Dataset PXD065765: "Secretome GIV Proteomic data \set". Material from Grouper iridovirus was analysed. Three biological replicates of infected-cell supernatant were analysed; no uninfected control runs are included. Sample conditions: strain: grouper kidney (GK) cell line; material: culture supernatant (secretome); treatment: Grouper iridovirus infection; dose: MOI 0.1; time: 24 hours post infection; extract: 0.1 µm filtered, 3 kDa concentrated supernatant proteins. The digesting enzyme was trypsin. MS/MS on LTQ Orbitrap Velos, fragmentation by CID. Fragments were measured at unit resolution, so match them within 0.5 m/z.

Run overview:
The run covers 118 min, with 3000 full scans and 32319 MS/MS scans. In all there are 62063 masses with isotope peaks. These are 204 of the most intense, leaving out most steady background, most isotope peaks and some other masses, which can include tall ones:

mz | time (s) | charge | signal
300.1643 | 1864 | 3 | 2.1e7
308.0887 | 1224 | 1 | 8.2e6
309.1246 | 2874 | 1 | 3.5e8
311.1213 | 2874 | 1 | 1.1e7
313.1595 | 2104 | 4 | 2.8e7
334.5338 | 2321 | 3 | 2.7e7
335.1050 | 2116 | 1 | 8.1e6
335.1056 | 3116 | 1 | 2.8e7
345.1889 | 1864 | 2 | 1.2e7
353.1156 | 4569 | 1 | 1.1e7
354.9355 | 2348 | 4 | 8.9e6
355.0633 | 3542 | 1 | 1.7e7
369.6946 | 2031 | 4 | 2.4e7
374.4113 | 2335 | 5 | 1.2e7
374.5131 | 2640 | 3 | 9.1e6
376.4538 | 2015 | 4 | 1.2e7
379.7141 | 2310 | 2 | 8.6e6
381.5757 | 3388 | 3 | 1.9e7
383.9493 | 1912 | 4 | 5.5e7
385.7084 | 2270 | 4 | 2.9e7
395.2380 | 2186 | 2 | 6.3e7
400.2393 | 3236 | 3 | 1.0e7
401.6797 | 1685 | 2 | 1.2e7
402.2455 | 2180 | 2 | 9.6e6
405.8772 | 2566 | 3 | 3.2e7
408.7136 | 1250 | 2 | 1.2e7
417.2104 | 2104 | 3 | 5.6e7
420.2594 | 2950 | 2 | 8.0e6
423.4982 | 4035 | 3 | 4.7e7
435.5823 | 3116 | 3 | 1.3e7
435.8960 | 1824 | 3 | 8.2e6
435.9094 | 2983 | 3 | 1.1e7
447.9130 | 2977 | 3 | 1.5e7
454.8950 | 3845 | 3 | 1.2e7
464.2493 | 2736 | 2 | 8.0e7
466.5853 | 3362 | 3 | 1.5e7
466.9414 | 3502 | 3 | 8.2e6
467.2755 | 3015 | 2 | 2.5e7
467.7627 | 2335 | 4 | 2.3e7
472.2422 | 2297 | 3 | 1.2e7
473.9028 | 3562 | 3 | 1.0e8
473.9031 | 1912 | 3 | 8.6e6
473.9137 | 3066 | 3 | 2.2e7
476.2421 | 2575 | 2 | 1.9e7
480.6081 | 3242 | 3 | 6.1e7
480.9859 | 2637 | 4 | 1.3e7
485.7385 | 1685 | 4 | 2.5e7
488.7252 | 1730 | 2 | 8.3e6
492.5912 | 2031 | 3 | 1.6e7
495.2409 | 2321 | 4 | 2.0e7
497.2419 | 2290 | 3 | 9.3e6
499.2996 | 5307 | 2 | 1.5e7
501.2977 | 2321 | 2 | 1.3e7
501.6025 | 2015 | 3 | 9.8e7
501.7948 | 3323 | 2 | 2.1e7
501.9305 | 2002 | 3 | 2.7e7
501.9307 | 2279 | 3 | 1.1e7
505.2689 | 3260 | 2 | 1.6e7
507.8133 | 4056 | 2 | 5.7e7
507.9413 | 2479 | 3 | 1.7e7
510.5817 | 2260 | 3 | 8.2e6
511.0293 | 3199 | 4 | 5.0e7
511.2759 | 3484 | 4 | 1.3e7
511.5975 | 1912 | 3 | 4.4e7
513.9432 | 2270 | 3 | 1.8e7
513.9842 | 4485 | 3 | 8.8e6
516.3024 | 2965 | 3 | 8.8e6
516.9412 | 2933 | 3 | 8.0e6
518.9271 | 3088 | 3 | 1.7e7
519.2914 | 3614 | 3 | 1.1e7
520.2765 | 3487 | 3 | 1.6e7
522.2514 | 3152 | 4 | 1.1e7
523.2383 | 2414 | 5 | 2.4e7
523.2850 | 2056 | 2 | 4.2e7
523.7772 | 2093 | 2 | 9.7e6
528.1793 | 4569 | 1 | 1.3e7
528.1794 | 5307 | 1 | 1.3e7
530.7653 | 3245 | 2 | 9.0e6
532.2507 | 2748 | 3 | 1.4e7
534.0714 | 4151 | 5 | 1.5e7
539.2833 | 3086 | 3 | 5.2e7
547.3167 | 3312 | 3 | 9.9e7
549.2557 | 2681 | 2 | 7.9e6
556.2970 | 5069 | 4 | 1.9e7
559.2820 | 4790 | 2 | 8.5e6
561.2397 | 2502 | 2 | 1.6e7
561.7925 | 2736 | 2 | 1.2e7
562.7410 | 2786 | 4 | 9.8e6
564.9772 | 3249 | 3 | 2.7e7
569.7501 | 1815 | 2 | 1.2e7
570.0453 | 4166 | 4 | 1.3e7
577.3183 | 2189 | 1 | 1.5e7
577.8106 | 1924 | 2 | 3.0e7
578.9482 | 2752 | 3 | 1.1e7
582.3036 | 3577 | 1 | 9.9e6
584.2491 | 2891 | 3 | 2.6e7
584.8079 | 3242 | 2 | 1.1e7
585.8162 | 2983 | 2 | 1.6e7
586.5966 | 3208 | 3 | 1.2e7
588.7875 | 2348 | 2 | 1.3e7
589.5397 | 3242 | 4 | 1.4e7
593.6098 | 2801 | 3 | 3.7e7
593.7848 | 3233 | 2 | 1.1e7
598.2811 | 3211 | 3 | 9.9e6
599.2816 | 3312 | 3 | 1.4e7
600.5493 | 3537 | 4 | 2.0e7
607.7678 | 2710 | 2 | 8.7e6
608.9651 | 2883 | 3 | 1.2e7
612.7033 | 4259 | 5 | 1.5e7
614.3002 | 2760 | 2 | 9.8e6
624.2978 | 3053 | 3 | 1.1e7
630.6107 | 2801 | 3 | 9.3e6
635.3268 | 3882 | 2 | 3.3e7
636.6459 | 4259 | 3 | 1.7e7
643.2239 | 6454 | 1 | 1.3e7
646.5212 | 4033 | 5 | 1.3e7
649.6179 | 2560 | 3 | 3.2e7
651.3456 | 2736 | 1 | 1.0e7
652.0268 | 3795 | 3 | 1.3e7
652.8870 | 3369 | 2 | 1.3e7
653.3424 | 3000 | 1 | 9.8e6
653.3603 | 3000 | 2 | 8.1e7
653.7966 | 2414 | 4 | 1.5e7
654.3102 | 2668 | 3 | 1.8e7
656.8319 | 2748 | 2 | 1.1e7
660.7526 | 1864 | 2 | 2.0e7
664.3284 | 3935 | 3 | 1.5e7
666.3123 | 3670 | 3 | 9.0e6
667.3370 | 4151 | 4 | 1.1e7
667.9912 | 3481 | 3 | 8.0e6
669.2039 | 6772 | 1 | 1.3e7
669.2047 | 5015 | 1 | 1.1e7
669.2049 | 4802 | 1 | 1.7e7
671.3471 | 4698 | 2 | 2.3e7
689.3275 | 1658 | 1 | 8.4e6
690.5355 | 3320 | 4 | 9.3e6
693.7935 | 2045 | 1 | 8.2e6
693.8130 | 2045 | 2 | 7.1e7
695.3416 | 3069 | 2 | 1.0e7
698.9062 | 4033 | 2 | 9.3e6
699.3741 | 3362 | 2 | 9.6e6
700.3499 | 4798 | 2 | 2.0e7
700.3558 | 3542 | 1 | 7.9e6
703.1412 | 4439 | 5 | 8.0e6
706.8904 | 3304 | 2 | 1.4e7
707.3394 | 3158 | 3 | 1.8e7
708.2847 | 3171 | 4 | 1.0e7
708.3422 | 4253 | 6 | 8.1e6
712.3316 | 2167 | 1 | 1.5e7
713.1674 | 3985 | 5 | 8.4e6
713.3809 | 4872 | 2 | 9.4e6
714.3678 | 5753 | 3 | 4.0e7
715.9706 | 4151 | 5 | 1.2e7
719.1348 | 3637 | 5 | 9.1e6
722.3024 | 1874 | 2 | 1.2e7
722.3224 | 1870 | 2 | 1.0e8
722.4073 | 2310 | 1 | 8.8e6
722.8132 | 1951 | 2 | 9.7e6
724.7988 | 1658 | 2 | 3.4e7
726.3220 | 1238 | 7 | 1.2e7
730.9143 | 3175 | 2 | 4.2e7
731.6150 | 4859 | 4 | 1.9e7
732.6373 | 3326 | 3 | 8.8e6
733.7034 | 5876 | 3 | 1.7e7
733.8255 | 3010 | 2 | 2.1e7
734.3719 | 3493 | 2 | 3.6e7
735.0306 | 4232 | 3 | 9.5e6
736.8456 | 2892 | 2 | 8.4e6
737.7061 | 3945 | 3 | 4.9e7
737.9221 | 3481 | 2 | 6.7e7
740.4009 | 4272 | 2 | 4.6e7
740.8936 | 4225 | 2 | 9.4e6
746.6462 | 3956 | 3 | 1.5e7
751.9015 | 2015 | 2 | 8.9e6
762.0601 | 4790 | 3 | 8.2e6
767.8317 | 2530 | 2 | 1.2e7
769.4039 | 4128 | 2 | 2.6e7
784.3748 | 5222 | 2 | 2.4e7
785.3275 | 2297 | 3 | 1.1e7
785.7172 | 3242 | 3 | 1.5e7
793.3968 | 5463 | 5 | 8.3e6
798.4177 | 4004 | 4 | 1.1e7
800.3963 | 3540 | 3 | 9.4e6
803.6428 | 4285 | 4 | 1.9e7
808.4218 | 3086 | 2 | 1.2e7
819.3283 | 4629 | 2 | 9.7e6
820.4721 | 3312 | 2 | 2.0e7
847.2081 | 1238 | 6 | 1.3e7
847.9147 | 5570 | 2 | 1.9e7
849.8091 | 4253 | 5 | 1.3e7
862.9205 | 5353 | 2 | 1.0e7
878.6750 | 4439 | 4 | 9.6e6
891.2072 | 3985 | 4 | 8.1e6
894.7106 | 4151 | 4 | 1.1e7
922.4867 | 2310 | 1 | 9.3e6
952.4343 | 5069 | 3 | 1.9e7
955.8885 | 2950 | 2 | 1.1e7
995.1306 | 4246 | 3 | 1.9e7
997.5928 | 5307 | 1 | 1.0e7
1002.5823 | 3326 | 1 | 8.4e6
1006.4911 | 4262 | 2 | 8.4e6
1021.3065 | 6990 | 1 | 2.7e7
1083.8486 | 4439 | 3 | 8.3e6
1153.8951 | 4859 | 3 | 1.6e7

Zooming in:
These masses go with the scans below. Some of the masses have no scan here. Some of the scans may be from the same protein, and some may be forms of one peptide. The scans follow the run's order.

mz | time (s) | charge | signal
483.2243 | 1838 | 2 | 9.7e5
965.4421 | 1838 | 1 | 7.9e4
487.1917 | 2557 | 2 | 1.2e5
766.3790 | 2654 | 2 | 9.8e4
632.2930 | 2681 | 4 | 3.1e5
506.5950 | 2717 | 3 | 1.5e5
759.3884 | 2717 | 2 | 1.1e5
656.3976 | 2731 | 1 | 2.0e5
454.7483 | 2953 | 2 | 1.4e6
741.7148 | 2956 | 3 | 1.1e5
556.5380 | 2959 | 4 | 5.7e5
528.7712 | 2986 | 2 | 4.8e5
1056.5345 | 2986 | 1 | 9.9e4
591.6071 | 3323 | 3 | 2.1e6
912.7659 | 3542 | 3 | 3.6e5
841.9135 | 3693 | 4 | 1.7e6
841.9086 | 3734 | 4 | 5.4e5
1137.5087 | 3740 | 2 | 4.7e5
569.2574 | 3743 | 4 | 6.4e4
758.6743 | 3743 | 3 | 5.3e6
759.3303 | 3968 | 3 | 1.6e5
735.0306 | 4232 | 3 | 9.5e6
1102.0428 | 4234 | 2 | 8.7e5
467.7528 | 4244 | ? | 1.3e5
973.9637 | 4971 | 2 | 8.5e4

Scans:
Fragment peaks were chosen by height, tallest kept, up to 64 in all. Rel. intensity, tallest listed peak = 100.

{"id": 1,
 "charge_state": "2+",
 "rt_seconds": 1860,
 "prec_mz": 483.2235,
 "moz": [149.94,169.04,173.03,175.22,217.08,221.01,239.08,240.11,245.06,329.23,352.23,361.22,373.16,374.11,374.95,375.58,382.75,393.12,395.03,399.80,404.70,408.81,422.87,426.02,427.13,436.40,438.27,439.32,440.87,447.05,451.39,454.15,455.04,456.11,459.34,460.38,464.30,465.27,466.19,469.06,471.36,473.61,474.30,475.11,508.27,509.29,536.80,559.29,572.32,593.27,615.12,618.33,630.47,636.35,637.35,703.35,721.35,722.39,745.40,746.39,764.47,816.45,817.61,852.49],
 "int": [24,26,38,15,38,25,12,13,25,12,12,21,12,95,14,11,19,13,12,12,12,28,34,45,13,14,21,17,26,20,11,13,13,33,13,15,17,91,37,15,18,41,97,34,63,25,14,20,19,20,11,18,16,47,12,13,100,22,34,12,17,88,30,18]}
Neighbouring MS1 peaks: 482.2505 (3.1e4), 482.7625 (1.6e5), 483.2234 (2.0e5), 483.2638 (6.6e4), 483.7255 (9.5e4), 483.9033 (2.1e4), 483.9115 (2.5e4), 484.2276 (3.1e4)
Sequence: IMKGEADAM
Match probability: 99%
Could also be: none
Source protein: Serotransferrin (TF, Q29443, Bos taurus), a common contaminant
Marked peaks: 149.94 = y1, 217.08 = a2, 221.01 = y2, 245.06 = b2, 361.22 = y7^2, 373.16 = b3, 474.30 = precursor-18^2, 559.29 = b5, 593.27 = y6, 630.47 = b6, 721.35 = y7, 722.39 = y7+i, 745.40 = b7, 746.39 = b7+i, 816.45 = b8, 817.61 = b8+i, 852.49 = y8

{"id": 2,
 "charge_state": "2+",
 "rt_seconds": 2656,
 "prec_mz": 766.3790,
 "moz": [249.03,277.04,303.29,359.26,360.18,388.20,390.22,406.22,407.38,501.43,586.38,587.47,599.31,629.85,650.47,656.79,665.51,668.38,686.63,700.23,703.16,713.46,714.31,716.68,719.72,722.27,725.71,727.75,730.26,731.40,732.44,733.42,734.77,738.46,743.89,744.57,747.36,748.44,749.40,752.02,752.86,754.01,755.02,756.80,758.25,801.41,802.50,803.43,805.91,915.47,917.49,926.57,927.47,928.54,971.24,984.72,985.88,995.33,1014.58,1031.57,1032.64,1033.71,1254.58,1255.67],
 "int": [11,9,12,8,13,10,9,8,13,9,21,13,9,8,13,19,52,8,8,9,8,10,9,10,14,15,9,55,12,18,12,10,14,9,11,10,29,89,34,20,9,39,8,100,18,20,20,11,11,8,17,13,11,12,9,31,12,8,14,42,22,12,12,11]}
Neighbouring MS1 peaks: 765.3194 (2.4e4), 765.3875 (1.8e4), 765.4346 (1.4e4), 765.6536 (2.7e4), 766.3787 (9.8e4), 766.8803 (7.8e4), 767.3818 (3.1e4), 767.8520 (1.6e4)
Sequence: SDANINWNNLKDK
Match probability: 99%
Could also be: none
Source protein: Serotransferrin (TF, Q29443, Bos taurus), a common contaminant
Marked peaks: 360.18 = a4, 388.20 = b4, 390.22 = y3, 501.43 = b5, 599.31 = y5-18, 629.85 = y10^2, 665.51 = y11^2, 713.46 = y6-18, 731.40 = y6, 801.41 = b7, 915.47 = b8, 917.49 = y7, 1014.58 = y8-17, 1031.57 = y8, 1032.64 = y8+i

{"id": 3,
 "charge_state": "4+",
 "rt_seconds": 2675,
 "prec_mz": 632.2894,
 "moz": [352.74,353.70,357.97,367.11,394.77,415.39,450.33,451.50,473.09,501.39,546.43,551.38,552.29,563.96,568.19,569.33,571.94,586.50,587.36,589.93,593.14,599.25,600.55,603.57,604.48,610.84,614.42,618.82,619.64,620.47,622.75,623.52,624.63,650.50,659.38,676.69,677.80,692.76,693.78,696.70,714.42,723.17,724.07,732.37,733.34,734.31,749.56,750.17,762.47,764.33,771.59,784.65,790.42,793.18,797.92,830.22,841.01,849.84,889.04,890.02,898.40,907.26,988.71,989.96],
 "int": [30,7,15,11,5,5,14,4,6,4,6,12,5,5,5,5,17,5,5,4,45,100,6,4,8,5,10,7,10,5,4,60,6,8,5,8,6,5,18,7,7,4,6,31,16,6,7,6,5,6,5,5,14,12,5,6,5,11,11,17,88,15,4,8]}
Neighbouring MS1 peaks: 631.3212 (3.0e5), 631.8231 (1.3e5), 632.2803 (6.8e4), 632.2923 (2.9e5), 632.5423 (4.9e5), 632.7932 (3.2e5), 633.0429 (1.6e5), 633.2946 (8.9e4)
Sequence: GTGKEC(cam)VPNSNERYYGYTGAFR
Match probability: 90%
Could also be: none
Source protein: Serotransferrin (TF, Q29443, Bos taurus), a common contaminant
Marked peaks: 357.97 = y6^2 or b7-18^2, 367.11 = b7^2, 450.33 = y4, 451.50 = y4+i, 551.38 = y5, 552.29 = y5+i, 599.25 = y15^3, 732.37 = b7, 733.34 = b7+i, 790.42 = y20^3, 849.84 = y14^2, 889.04 = y15-18^2, 898.40 = y15^2, 907.26 = b16^2

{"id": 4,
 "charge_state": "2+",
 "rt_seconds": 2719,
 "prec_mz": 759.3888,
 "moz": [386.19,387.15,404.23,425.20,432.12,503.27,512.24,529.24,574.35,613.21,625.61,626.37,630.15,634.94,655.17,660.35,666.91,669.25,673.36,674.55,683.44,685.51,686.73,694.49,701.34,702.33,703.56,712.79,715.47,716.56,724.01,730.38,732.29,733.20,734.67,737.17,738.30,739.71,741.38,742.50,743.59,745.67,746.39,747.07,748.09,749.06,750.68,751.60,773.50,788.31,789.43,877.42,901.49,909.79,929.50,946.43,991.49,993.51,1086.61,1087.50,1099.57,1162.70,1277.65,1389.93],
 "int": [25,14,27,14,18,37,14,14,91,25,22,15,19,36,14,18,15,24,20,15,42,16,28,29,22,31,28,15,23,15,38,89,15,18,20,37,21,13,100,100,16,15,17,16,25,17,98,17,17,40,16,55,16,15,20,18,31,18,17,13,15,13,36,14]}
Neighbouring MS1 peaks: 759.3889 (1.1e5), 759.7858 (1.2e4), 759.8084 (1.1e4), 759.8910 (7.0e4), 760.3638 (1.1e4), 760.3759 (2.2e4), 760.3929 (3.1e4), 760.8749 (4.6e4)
Sequence: KTSDANINWNNLK
Match probability: 99%
Could also be: none
Source protein: Serotransferrin (TF, Q29443, Bos taurus), a common contaminant
Marked peaks: 404.23 = a4, 432.12 = b4, 503.27 = b5, 730.38 = b7, 750.68 = precursor-18^2, 788.31 = y6, 789.43 = y6+i, 901.49 = y7, 1086.61 = y9, 1087.50 = y9+i

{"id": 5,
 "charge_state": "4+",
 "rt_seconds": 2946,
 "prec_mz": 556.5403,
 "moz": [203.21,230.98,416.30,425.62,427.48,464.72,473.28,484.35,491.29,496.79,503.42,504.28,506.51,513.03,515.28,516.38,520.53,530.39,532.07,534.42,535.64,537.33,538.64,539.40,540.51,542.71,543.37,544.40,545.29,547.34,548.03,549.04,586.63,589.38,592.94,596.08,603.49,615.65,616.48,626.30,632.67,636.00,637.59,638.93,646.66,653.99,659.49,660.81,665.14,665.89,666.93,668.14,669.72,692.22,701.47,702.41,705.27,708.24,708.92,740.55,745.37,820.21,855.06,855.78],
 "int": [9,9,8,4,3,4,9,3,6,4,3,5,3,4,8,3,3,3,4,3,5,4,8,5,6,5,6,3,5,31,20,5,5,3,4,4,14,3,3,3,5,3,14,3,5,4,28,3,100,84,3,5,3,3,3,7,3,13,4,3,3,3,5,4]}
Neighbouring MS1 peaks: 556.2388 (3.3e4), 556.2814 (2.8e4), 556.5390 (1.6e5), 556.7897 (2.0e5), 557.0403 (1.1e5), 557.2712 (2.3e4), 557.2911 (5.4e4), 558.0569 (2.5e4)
Sequence: TEGESCKNTPEKGYLAVAVVK
Match probability: 99%
Could also be: none
Source protein: Serotransferrin (TF, Q29443, Bos taurus), a common contaminant
Marked peaks: 203.21 = a2, 230.98 = b2, 416.30 = y4, 504.28 = b5, 603.49 = b17^3 or y17^3, 637.59 = y12^2, 665.14 = y19^3, 708.24 = y20^3

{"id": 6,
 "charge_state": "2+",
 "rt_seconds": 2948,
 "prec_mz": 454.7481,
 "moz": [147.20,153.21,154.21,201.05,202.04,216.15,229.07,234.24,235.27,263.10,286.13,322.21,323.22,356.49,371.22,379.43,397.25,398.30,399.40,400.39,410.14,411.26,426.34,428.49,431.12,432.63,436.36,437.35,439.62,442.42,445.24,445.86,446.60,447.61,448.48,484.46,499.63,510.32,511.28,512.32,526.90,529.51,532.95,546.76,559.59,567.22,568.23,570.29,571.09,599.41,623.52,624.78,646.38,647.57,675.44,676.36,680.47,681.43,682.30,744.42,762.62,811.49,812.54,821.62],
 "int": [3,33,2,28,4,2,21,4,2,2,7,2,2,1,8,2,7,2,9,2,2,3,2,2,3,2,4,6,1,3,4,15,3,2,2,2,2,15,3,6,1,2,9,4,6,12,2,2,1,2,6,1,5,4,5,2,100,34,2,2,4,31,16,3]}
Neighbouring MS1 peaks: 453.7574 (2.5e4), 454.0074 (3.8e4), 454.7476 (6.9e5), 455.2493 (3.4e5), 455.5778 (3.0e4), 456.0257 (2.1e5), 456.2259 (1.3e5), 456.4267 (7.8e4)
Sequence: PMGLLYSK
Match probability: 99%
Could also be: none
Source protein: Serotransferrin (TF, Q29443, Bos taurus), a common contaminant
Marked peaks: 147.20 = y1, 201.05 = a2, 229.07 = b2, 234.24 = y2, 286.13 = b3, 371.22 = a4, 397.25 = y3, 398.30 = y3+i, 399.40 = b4, 400.39 = b4+i, 445.86 = precursor-18^2, 510.32 = y4, 511.28 = y4+i, 512.32 = b5, 623.52 = y5, 675.44 = b6, 676.36 = b6+i, 680.47 = y6, 681.43 = y6+i, 811.49 = y7, 812.54 = y7+i

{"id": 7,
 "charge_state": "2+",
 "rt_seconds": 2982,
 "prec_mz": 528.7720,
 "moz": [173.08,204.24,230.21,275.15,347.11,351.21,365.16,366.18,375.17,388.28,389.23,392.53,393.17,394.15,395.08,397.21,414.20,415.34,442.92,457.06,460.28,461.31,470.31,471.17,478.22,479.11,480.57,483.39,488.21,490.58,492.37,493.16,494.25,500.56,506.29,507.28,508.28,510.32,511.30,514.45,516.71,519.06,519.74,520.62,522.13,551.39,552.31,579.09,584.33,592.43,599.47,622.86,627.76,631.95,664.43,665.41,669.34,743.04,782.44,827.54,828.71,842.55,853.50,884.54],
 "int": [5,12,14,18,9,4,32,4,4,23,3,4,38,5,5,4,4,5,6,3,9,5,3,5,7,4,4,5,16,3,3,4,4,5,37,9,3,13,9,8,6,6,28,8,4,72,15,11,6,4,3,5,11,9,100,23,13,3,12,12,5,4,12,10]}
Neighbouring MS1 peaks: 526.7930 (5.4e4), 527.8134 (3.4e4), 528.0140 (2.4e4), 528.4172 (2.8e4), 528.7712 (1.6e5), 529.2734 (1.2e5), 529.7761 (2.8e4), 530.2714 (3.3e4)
Sequence: DGGYLYIAGK
Match probability: 99%
Could also be: none
Source protein: Serotransferrin (TF, Q29443, Bos taurus), a common contaminant
Marked peaks: 173.08 = b2, 204.24 = y2, 230.21 = b3, 275.15 = y3, 365.16 = a4, 375.17 = b4-18, 388.28 = y4, 389.23 = y4+i, 393.17 = b4, 394.15 = b4+i, 442.92 = y8^2, 488.21 = b5-18, 506.29 = b5, 507.28 = b5+i, 519.74 = precursor-18^2, 551.39 = y5, 552.31 = y5+i, 664.43 = y6, 665.41 = y6+i, 669.34 = b6, 782.44 = b7, 827.54 = y7, 828.71 = y7+i, 853.50 = b8, 884.54 = y8

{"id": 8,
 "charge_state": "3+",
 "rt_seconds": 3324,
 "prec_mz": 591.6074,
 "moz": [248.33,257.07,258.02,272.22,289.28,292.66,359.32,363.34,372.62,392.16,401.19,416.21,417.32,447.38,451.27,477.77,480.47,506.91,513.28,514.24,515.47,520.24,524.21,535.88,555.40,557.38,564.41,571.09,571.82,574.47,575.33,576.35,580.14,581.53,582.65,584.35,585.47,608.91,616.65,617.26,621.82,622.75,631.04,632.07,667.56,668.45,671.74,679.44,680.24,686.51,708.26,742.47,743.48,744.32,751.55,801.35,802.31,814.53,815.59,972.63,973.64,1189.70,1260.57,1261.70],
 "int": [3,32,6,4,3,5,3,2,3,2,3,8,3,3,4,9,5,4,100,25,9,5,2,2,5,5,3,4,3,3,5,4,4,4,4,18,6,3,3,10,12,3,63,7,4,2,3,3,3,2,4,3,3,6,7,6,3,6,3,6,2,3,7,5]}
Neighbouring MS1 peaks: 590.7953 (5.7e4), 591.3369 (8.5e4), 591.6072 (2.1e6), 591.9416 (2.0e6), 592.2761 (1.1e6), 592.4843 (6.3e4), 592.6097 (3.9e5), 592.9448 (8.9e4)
Sequence: KFDEFFSAGC(cam)APGSPR
Match probability: 99%
Could also be: none
Source protein: Serotransferrin (TF, Q29443, Bos taurus), a common contaminant
Marked peaks: 257.07 = y5^2, 272.22 = y2, 292.66 = y6^2, 359.32 = y3, 401.19 = y8^2, 416.21 = y4, 477.77 = b8-18^2, 513.28 = y5, 514.24 = y5+i, 520.24 = b4, 584.35 = y6, 585.47 = y6+i, 621.82 = b11-18^2, 631.04 = b11^2, 679.44 = b12^2, 744.32 = y7, 801.35 = y8, 802.31 = y8+i, 1260.57 = b11, 1261.70 = b11+i

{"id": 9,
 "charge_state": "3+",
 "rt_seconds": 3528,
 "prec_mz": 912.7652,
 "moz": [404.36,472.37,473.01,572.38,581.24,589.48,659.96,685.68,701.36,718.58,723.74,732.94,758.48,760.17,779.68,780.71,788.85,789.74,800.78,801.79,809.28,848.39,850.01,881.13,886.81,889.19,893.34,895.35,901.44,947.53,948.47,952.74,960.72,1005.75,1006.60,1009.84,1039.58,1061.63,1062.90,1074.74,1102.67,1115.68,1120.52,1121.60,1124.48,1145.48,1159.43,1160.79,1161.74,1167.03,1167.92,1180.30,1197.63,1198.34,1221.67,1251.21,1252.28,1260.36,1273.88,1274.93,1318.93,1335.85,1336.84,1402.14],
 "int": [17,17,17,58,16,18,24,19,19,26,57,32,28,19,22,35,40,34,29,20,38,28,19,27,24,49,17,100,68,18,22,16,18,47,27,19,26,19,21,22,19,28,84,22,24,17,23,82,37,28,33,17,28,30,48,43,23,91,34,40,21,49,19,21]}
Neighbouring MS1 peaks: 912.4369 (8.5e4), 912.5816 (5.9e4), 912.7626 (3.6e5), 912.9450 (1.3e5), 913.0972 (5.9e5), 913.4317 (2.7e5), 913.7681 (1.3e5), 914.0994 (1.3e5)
Sequence: GDVAFVKDQTVIQNTDGN(deam)N(deam)NEAWAK
Match probability: 50%
Could also be: GDVAFVKDQTVIQNTDGNN(deam)N(deam)EAWAK (confidence 25%); GDVAFVKDQTVIQNTDGN(deam)NN(deam)EAWAK (confidence 20%)
Positional isomers that this scan does not fully resolve.
Source protein: Serotransferrin (TF, Q29443, Bos taurus), a common contaminant
Marked peaks for the leading candidate: 404.36 = y3, 472.37 = b5-18, 581.24 = b11^2, 589.48 = b6, 701.36 = b13^2 or y6-17, 718.58 = y6, 758.48 = b14^2, 788.85 = y14^2, 809.28 = b15^2, 889.19 = y16^2, 895.35 = b17^2, 948.47 = y8, 952.74 = b18^2, 960.72 = b9, 1005.75 = y9, 1006.60 = y9+i, 1061.63 = b10, 1074.74 = y19^2, 1102.67 = y10-18, 1120.52 = y10, 1121.60 = y10+i, 1124.48 = y20^2, 1160.79 = b11, 1161.74 = b11+i, 1197.63 = y21^2, 1221.67 = y11, 1260.36 = b23^2, 1273.88 = b12, 1335.85 = y12, 1336.84 = y12+i

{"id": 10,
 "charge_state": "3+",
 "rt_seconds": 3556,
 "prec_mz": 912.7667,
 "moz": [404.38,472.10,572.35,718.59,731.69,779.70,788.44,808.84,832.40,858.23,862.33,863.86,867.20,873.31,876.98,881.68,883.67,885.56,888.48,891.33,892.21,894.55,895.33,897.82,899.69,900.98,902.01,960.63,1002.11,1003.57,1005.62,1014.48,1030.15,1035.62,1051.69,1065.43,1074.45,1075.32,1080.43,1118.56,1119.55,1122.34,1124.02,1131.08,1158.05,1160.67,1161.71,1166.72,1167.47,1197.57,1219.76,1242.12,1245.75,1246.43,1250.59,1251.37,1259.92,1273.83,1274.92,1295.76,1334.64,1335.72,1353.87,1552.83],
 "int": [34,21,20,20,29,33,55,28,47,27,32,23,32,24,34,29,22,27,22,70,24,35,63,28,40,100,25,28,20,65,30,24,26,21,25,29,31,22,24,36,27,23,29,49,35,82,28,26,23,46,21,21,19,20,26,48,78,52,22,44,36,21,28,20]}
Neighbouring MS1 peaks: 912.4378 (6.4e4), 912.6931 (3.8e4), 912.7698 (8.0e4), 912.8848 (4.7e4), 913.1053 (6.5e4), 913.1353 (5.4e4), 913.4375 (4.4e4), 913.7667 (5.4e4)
Sequence: GDVAFVKDQTVIQN(deam)TDGNNNEAWAK via the M+1 peak
Match probability: 50%
Could also be: GDVAFVKDQ(deam)TVIQN(deam)TDGNNNEAWAK (confidence 20%); GDVAFVKDQTVIQ(deam)N(deam)TDGNNNEAWAK (confidence 10%); another sequence or form (confidence 20%)
Source protein: Serotransferrin (TF, Q29443, Bos taurus), a common contaminant, if the peptide is right
Marked peaks for the leading candidate: 404.38 = y3, 718.59 = y6, 731.69 = y13^2, 788.44 = y14^2, 832.40 = y7 or b8, 858.23 = b16-18^2, 867.20 = b16^2, 888.48 = y16^2, 895.33 = b17^2, 960.63 = b9, 1003.57 = y9, 1074.45 = y19^2, 1118.56 = y10, 1119.55 = y10+i, 1122.34 = b21-18^2, 1124.02 = y20^2, 1131.08 = b21^2, 1160.67 = b11, 1161.71 = b11+i, 1166.72 = b22^2, 1197.57 = y21^2, 1219.76 = y11, 1250.59 = b23-18^2, 1259.92 = b23^2, 1273.83 = b12, 1274.92 = b12+i, 1334.64 = y12, 1335.72 = y12+i

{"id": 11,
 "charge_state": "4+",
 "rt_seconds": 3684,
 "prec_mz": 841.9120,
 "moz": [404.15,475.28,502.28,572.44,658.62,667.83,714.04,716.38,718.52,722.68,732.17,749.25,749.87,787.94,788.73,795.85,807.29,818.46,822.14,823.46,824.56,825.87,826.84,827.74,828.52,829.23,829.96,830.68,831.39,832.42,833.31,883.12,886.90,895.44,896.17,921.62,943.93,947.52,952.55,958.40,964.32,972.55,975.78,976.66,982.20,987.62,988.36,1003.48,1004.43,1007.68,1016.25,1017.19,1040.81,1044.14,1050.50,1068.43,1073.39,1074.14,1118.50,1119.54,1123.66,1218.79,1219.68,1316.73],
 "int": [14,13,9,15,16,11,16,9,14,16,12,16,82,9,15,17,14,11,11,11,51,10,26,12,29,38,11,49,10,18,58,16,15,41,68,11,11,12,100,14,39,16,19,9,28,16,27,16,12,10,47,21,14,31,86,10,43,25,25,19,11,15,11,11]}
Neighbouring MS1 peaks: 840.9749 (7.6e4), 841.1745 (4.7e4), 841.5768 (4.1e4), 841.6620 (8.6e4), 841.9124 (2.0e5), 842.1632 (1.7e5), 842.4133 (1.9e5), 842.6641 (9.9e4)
Sequence: C(cam)LVEKGDVAFVKDQTVIQNTDGNNNEAWAK via the M+1 peak
Match probability: 35%
Could also be: C(cam)LVEKGDVAFVKDQTVIQN(deam)TDGNNNEAWAK (confidence 20%); C(cam)LVEKGDVAFVKDQ(deam)TVIQNTDGNNNEAWAK (confidence 15%); C(cam)LVEKGDVAFVKDQTVIQ(deam)NTDGNNNEAWAK (confidence 5%); another sequence or form (confidence 25%)
Source protein: Serotransferrin (TF, Q29443, Bos taurus), a common contaminant, if the peptide is right
Marked peaks for the leading candidate: 404.15 = y3, 475.28 = y4, 502.28 = b4, 718.52 = y6, 787.94 = y14^2 or b21^3, 832.42 = y7, 895.44 = b16^2, 972.55 = b9, 1003.48 = y9, 1004.43 = y9+i, 1016.25 = b18^2, 1118.50 = y10, 1218.79 = b11

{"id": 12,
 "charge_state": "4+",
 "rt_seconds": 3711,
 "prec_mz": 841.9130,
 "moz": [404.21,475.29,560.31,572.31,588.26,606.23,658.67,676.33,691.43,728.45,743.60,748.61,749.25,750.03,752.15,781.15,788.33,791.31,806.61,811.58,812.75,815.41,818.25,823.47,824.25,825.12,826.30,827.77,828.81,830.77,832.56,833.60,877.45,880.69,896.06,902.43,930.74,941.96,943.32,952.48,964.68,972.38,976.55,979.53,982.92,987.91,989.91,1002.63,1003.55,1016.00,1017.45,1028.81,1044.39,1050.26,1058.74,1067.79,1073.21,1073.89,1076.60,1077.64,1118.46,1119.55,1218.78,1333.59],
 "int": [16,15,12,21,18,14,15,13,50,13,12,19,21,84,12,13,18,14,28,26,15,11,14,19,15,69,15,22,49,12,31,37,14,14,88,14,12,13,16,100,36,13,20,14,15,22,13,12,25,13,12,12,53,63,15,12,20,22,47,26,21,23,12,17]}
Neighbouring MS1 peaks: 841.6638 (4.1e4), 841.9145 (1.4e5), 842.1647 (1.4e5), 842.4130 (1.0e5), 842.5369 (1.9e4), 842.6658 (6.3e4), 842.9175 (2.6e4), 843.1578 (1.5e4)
Sequence: C(cam)LVEKGDVAFVKDQTVIQNTDGNNNEAWAK via the M+1 peak
Match probability: 75%
Could also be: C(cam)LVEKGDVAFVKDQ(deam)TVIQNTDGNNNEAWAK (confidence 5%); another sequence or form (confidence 20%)
Either deamidation, or the instrument picked a heavier isotope.
Source protein: Serotransferrin (TF, Q29443, Bos taurus), a common contaminant, if the peptide is right
Marked peaks for the leading candidate: 404.21 = y3, 475.29 = y4, 815.41 = y7-17, 832.56 = y7, 972.38 = b9, 1003.55 = y9, 1016.00 = b18^2, 1118.46 = y10, 1119.55 = b10, 1218.78 = b11, 1333.59 = y12

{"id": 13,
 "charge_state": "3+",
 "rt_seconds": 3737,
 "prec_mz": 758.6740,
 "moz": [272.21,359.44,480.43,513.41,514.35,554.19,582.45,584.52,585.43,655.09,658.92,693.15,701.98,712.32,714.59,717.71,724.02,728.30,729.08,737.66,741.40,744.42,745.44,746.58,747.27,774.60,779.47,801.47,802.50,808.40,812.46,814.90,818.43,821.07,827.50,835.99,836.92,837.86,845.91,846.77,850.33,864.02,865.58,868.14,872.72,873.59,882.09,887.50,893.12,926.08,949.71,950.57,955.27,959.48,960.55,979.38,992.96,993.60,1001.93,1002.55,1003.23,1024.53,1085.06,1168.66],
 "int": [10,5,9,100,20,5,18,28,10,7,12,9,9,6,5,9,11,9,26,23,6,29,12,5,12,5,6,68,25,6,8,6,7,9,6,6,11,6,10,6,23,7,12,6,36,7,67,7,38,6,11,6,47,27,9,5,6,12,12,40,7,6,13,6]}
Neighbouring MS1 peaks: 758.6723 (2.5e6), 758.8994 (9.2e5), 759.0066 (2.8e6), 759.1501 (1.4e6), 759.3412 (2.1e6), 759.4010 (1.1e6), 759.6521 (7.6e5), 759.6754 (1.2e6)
Compared with scan 8, this peptide measures about 501.20 Da heavier. Recurring here: that scan's y2, y3, y5, y6, y7 and y8.
Sequence: INNC(cam)KFDEFFSAGC(cam)APGSPR
Match probability: 90%
Could also be: none
Source protein: Serotransferrin (TF, Q29443, Bos taurus), a common contaminant
Marked peaks: 272.21 = y2, 359.44 = y3, 480.43 = y10^2, 513.41 = y5, 514.35 = y5+i, 584.52 = y6, 585.43 = y6+i, 693.15 = b11-18^2, 701.98 = b11^2, 737.66 = b12^2, 744.42 = y7, 745.44 = y7+i, 801.47 = y8, 802.50 = y8+i, 836.92 = b14-18^2, 845.91 = b14^2, 872.72 = b15-18^2 or y9, 949.71 = b17-18^2, 959.48 = y10, 960.55 = y10+i, 1001.93 = b18^2, 1168.66 = b9

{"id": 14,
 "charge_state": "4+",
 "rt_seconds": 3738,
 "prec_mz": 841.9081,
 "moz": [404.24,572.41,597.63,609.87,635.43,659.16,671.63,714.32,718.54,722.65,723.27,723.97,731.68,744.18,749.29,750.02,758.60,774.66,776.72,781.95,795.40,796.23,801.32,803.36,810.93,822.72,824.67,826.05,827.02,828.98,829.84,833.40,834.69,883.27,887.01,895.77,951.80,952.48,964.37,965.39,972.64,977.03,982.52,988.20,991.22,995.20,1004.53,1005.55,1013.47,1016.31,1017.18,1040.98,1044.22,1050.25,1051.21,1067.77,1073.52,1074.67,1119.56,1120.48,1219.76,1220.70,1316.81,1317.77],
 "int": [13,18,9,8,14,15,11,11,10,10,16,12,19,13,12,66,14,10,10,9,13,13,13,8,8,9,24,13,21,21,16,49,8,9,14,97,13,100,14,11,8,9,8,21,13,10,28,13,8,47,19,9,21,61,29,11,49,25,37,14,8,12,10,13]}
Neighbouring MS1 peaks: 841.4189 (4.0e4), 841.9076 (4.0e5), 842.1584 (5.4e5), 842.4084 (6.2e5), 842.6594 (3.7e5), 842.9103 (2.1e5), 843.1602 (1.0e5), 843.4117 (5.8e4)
Sequence: C(cam)LVEKGDVAFVKDQTVIQNTDGNN(deam)NEAWAK
Match probability: 50%
Could also be: C(cam)LVEKGDVAFVKDQTVIQNTDGNNN(deam)EAWAK (confidence 20%); C(cam)LVEKGDVAFVKDQTVIQNTDGN(deam)NNEAWAK (confidence 15%)
Positional isomers that this scan does not fully resolve.
Source protein: Serotransferrin (TF, Q29443, Bos taurus), a common contaminant
Marked peaks for the leading candidate: 404.24 = y3, 609.87 = b11^2, 718.54 = y6, 795.40 = b14^2, 833.40 = y7, 895.77 = b16^2, 952.48 = y17^2 or b17^2, 972.64 = b9, 1004.53 = y9, 1005.55 = y9+i, 1016.31 = b18^2, 1050.25 = b28^3, 1073.52 = b19^2 or b29^3, 1119.56 = y10 or b10, 1220.70 = y11

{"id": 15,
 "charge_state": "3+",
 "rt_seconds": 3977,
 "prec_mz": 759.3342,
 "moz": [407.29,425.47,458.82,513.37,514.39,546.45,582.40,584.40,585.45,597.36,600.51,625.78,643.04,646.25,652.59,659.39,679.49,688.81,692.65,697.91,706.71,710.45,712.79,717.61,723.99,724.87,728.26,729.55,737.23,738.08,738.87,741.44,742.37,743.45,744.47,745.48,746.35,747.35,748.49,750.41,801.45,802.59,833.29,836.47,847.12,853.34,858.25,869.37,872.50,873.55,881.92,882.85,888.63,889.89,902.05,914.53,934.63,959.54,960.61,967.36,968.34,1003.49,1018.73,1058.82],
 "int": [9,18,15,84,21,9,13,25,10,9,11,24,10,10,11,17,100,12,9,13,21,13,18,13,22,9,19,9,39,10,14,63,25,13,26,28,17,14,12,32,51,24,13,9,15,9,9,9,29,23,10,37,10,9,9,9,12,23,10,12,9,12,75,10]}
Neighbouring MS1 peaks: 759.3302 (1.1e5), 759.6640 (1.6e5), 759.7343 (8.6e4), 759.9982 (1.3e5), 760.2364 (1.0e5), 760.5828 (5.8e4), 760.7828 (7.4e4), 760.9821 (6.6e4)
Sequence: IN(deam)NC(cam)KFDEFFSAGC(cam)APGSPR via the M+1 peak
Match probability: 35%
Could also be: INN(deam)C(cam)KFDEFFSAGC(cam)APGSPR via the M+1 peak (confidence 25%); IN(deam)N(deam)C(cam)KFDEFFSAGC(cam)APGSPR (confidence 10%); another sequence or form (confidence 30%)
Either deamidation, or the instrument picked a heavier isotope.
Source protein: Serotransferrin (TF, Q29443, Bos taurus), a common contaminant, if the peptide is right
Marked peaks for the leading candidate: 513.37 = y5, 514.39 = y5+i, 584.40 = y6, 744.47 = y7, 750.41 = a6, 801.45 = y8, 802.59 = y8+i, 872.50 = y9, 881.92 = b15^2, 959.54 = y10, 960.61 = y10+i

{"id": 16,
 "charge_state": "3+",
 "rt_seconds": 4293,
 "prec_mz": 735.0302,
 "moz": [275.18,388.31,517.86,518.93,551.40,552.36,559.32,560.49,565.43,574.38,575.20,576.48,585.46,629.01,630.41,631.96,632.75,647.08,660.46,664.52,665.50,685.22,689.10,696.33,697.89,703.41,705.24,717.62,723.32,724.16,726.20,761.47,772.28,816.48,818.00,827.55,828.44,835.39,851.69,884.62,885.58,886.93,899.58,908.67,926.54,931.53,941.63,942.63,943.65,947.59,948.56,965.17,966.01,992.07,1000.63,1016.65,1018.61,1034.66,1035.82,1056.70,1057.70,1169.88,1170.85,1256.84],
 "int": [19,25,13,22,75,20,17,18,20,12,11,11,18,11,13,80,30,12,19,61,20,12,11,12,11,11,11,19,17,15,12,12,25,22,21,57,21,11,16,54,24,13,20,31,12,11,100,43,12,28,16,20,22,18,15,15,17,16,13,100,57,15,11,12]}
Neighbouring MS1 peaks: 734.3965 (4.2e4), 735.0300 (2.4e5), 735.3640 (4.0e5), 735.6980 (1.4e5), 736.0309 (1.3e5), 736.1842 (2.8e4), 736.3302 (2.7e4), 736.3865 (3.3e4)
Against scan 7, this peptide measures about 1146.54 Da heavier. The peaks in common include that scan's y3, y4, y5, y6, y7 and y8.
Sequence: IMKGEADAMSLDGGYLYIAGK
Match probability: 99%
Could also be: none
Source protein: Serotransferrin (TF, Q29443, Bos taurus), a common contaminant
Marked peaks: 275.18 = y3, 388.31 = y4, 517.86 = b10^2, 551.40 = y5, 552.36 = y5+i, 559.32 = b5, 565.43 = b11-18^2, 574.38 = b11^2, 585.46 = y11^2, 629.01 = y12^2, 630.41 = b6, 631.96 = b12^2, 660.46 = b13^2, 664.52 = y6, 665.50 = y6+i, 689.10 = b14^2, 761.47 = b15-18^2, 816.48 = b8, 818.00 = b16-18^2, 827.55 = y7, 828.44 = y7+i, 884.62 = y8, 885.58 = y8+i, 899.58 = b17-18^2, 908.67 = b17^2, 941.63 = y9, 942.63 = y9+i, 947.59 = b9, 948.56 = b9+i, 965.17 = b18^2, 1000.63 = b19^2, 1034.66 = b10, 1035.82 = b10+i, 1056.70 = y10, 1057.70 = y10+i, 1256.84 = y12

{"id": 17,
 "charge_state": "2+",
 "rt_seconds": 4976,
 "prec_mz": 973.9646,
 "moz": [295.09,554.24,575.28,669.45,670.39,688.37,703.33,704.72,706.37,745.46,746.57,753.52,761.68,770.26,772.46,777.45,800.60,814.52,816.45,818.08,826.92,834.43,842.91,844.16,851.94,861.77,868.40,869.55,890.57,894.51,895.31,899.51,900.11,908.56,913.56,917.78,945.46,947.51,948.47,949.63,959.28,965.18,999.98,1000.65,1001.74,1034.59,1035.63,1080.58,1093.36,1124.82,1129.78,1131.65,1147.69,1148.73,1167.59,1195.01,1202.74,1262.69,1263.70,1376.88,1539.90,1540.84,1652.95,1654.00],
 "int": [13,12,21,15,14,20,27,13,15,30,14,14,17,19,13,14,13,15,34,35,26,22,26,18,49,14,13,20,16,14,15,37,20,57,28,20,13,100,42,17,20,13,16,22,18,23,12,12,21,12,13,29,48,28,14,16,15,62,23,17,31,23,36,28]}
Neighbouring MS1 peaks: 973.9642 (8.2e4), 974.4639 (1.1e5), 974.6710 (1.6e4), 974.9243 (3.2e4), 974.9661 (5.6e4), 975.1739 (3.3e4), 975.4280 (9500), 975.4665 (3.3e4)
Relative to scan 16, this peptide measures about 256.15 Da lighter. Recurring here: scan 16's b8, b9 and b10. Shifted by that mass: that scan's y10 to 800.60 (y7 here), y12 to 1000.65 (y9 here).
Sequence: IMKGEADAMSLDGGYLYI
Match probability: 99%
Could also be: none
Source protein: Serotransferrin (TF, Q29443, Bos taurus), a common contaminant
Marked peaks: 745.46 = b7, 746.57 = b7+i, 800.60 = y7, 816.45 = b8, 851.94 = y16^2, 908.56 = b17^2 or y17-18^2, 913.56 = y8, 917.78 = y17^2, 947.51 = b9, 948.47 = b9+i, 965.18 = precursor-18^2, 1000.65 = y9, 1034.59 = b10, 1035.63 = b10+i, 1131.65 = y10, 1147.69 = b11, 1148.73 = b11+i, 1202.74 = y11, 1262.69 = b12, 1263.70 = b12+i, 1539.90 = b15, 1540.84 = b15+i, 1652.95 = b16, 1654.00 = b16+i

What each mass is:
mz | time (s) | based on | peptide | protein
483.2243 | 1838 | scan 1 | IMKGEADAM | TF of Bos taurus, a contaminant
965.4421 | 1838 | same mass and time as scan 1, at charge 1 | IMKGEADAM | TF of Bos taurus, a contaminant
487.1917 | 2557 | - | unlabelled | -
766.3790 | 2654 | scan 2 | SDANINWNNLKDK | TF of Bos taurus, a contaminant
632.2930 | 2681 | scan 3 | GTGKEC(cam)VPNSNERYYGYTGAFR | TF of Bos taurus, a contaminant
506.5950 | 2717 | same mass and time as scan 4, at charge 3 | KTSDANINWNNLK | TF of Bos taurus, a contaminant
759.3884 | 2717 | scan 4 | KTSDANINWNNLK | TF of Bos taurus, a contaminant
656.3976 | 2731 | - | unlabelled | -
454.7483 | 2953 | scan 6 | PMGLLYSK | TF of Bos taurus, a contaminant
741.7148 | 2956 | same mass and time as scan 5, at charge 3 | TEGESCKNTPEKGYLAVAVVK | TF of Bos taurus, a contaminant
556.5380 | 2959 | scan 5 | TEGESCKNTPEKGYLAVAVVK | TF of Bos taurus, a contaminant
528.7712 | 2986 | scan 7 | DGGYLYIAGK | TF of Bos taurus, a contaminant
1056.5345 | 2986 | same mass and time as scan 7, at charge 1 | DGGYLYIAGK | TF of Bos taurus, a contaminant
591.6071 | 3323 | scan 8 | KFDEFFSAGC(cam)APGSPR | TF of Bos taurus, a contaminant
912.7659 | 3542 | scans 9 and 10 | GDVAFVKDQTVIQNTDGN(deam)N(deam)NEAWAK (site uncertain) | TF of Bos taurus, a contaminant
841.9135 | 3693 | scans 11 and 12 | C(cam)LVEKGDVAFVKDQTVIQNTDGNNNEAWAK via the M+1 peak (uncertain) | TF of Bos taurus, a contaminant, if the peptide is right
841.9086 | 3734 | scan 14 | C(cam)LVEKGDVAFVKDQTVIQNTDGNN(deam)NEAWAK (site uncertain) | TF of Bos taurus, a contaminant
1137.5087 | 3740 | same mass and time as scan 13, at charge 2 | INNC(cam)KFDEFFSAGC(cam)APGSPR | TF of Bos taurus, a contaminant
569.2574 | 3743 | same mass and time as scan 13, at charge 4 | INNC(cam)KFDEFFSAGC(cam)APGSPR | TF of Bos taurus, a contaminant
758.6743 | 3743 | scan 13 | INNC(cam)KFDEFFSAGC(cam)APGSPR | TF of Bos taurus, a contaminant
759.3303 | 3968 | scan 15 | IN(deam)NC(cam)KFDEFFSAGC(cam)APGSPR via the M+1 peak (only a guess) | TF of Bos taurus, a contaminant, if the peptide is right
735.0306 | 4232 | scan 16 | IMKGEADAMSLDGGYLYIAGK | TF of Bos taurus, a contaminant
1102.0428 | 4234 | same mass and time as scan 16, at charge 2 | IMKGEADAMSLDGGYLYIAGK | TF of Bos taurus, a contaminant
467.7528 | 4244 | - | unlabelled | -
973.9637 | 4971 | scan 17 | IMKGEADAMSLDGGYLYI | TF of Bos taurus, a contaminant

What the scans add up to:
- Scans 1, 2, 3, 4, 5, 6, 7, 8, 9, 13, 14, 16 and 17: 13 peptides of Serotransferrin (TF, Q29443, Bos taurus), a common contaminant. These scans cover residues 403-423, 436-470, 486-513 and 527-578 of its 704 residues. Scans 10, 11, 12 and 15 may belong here too.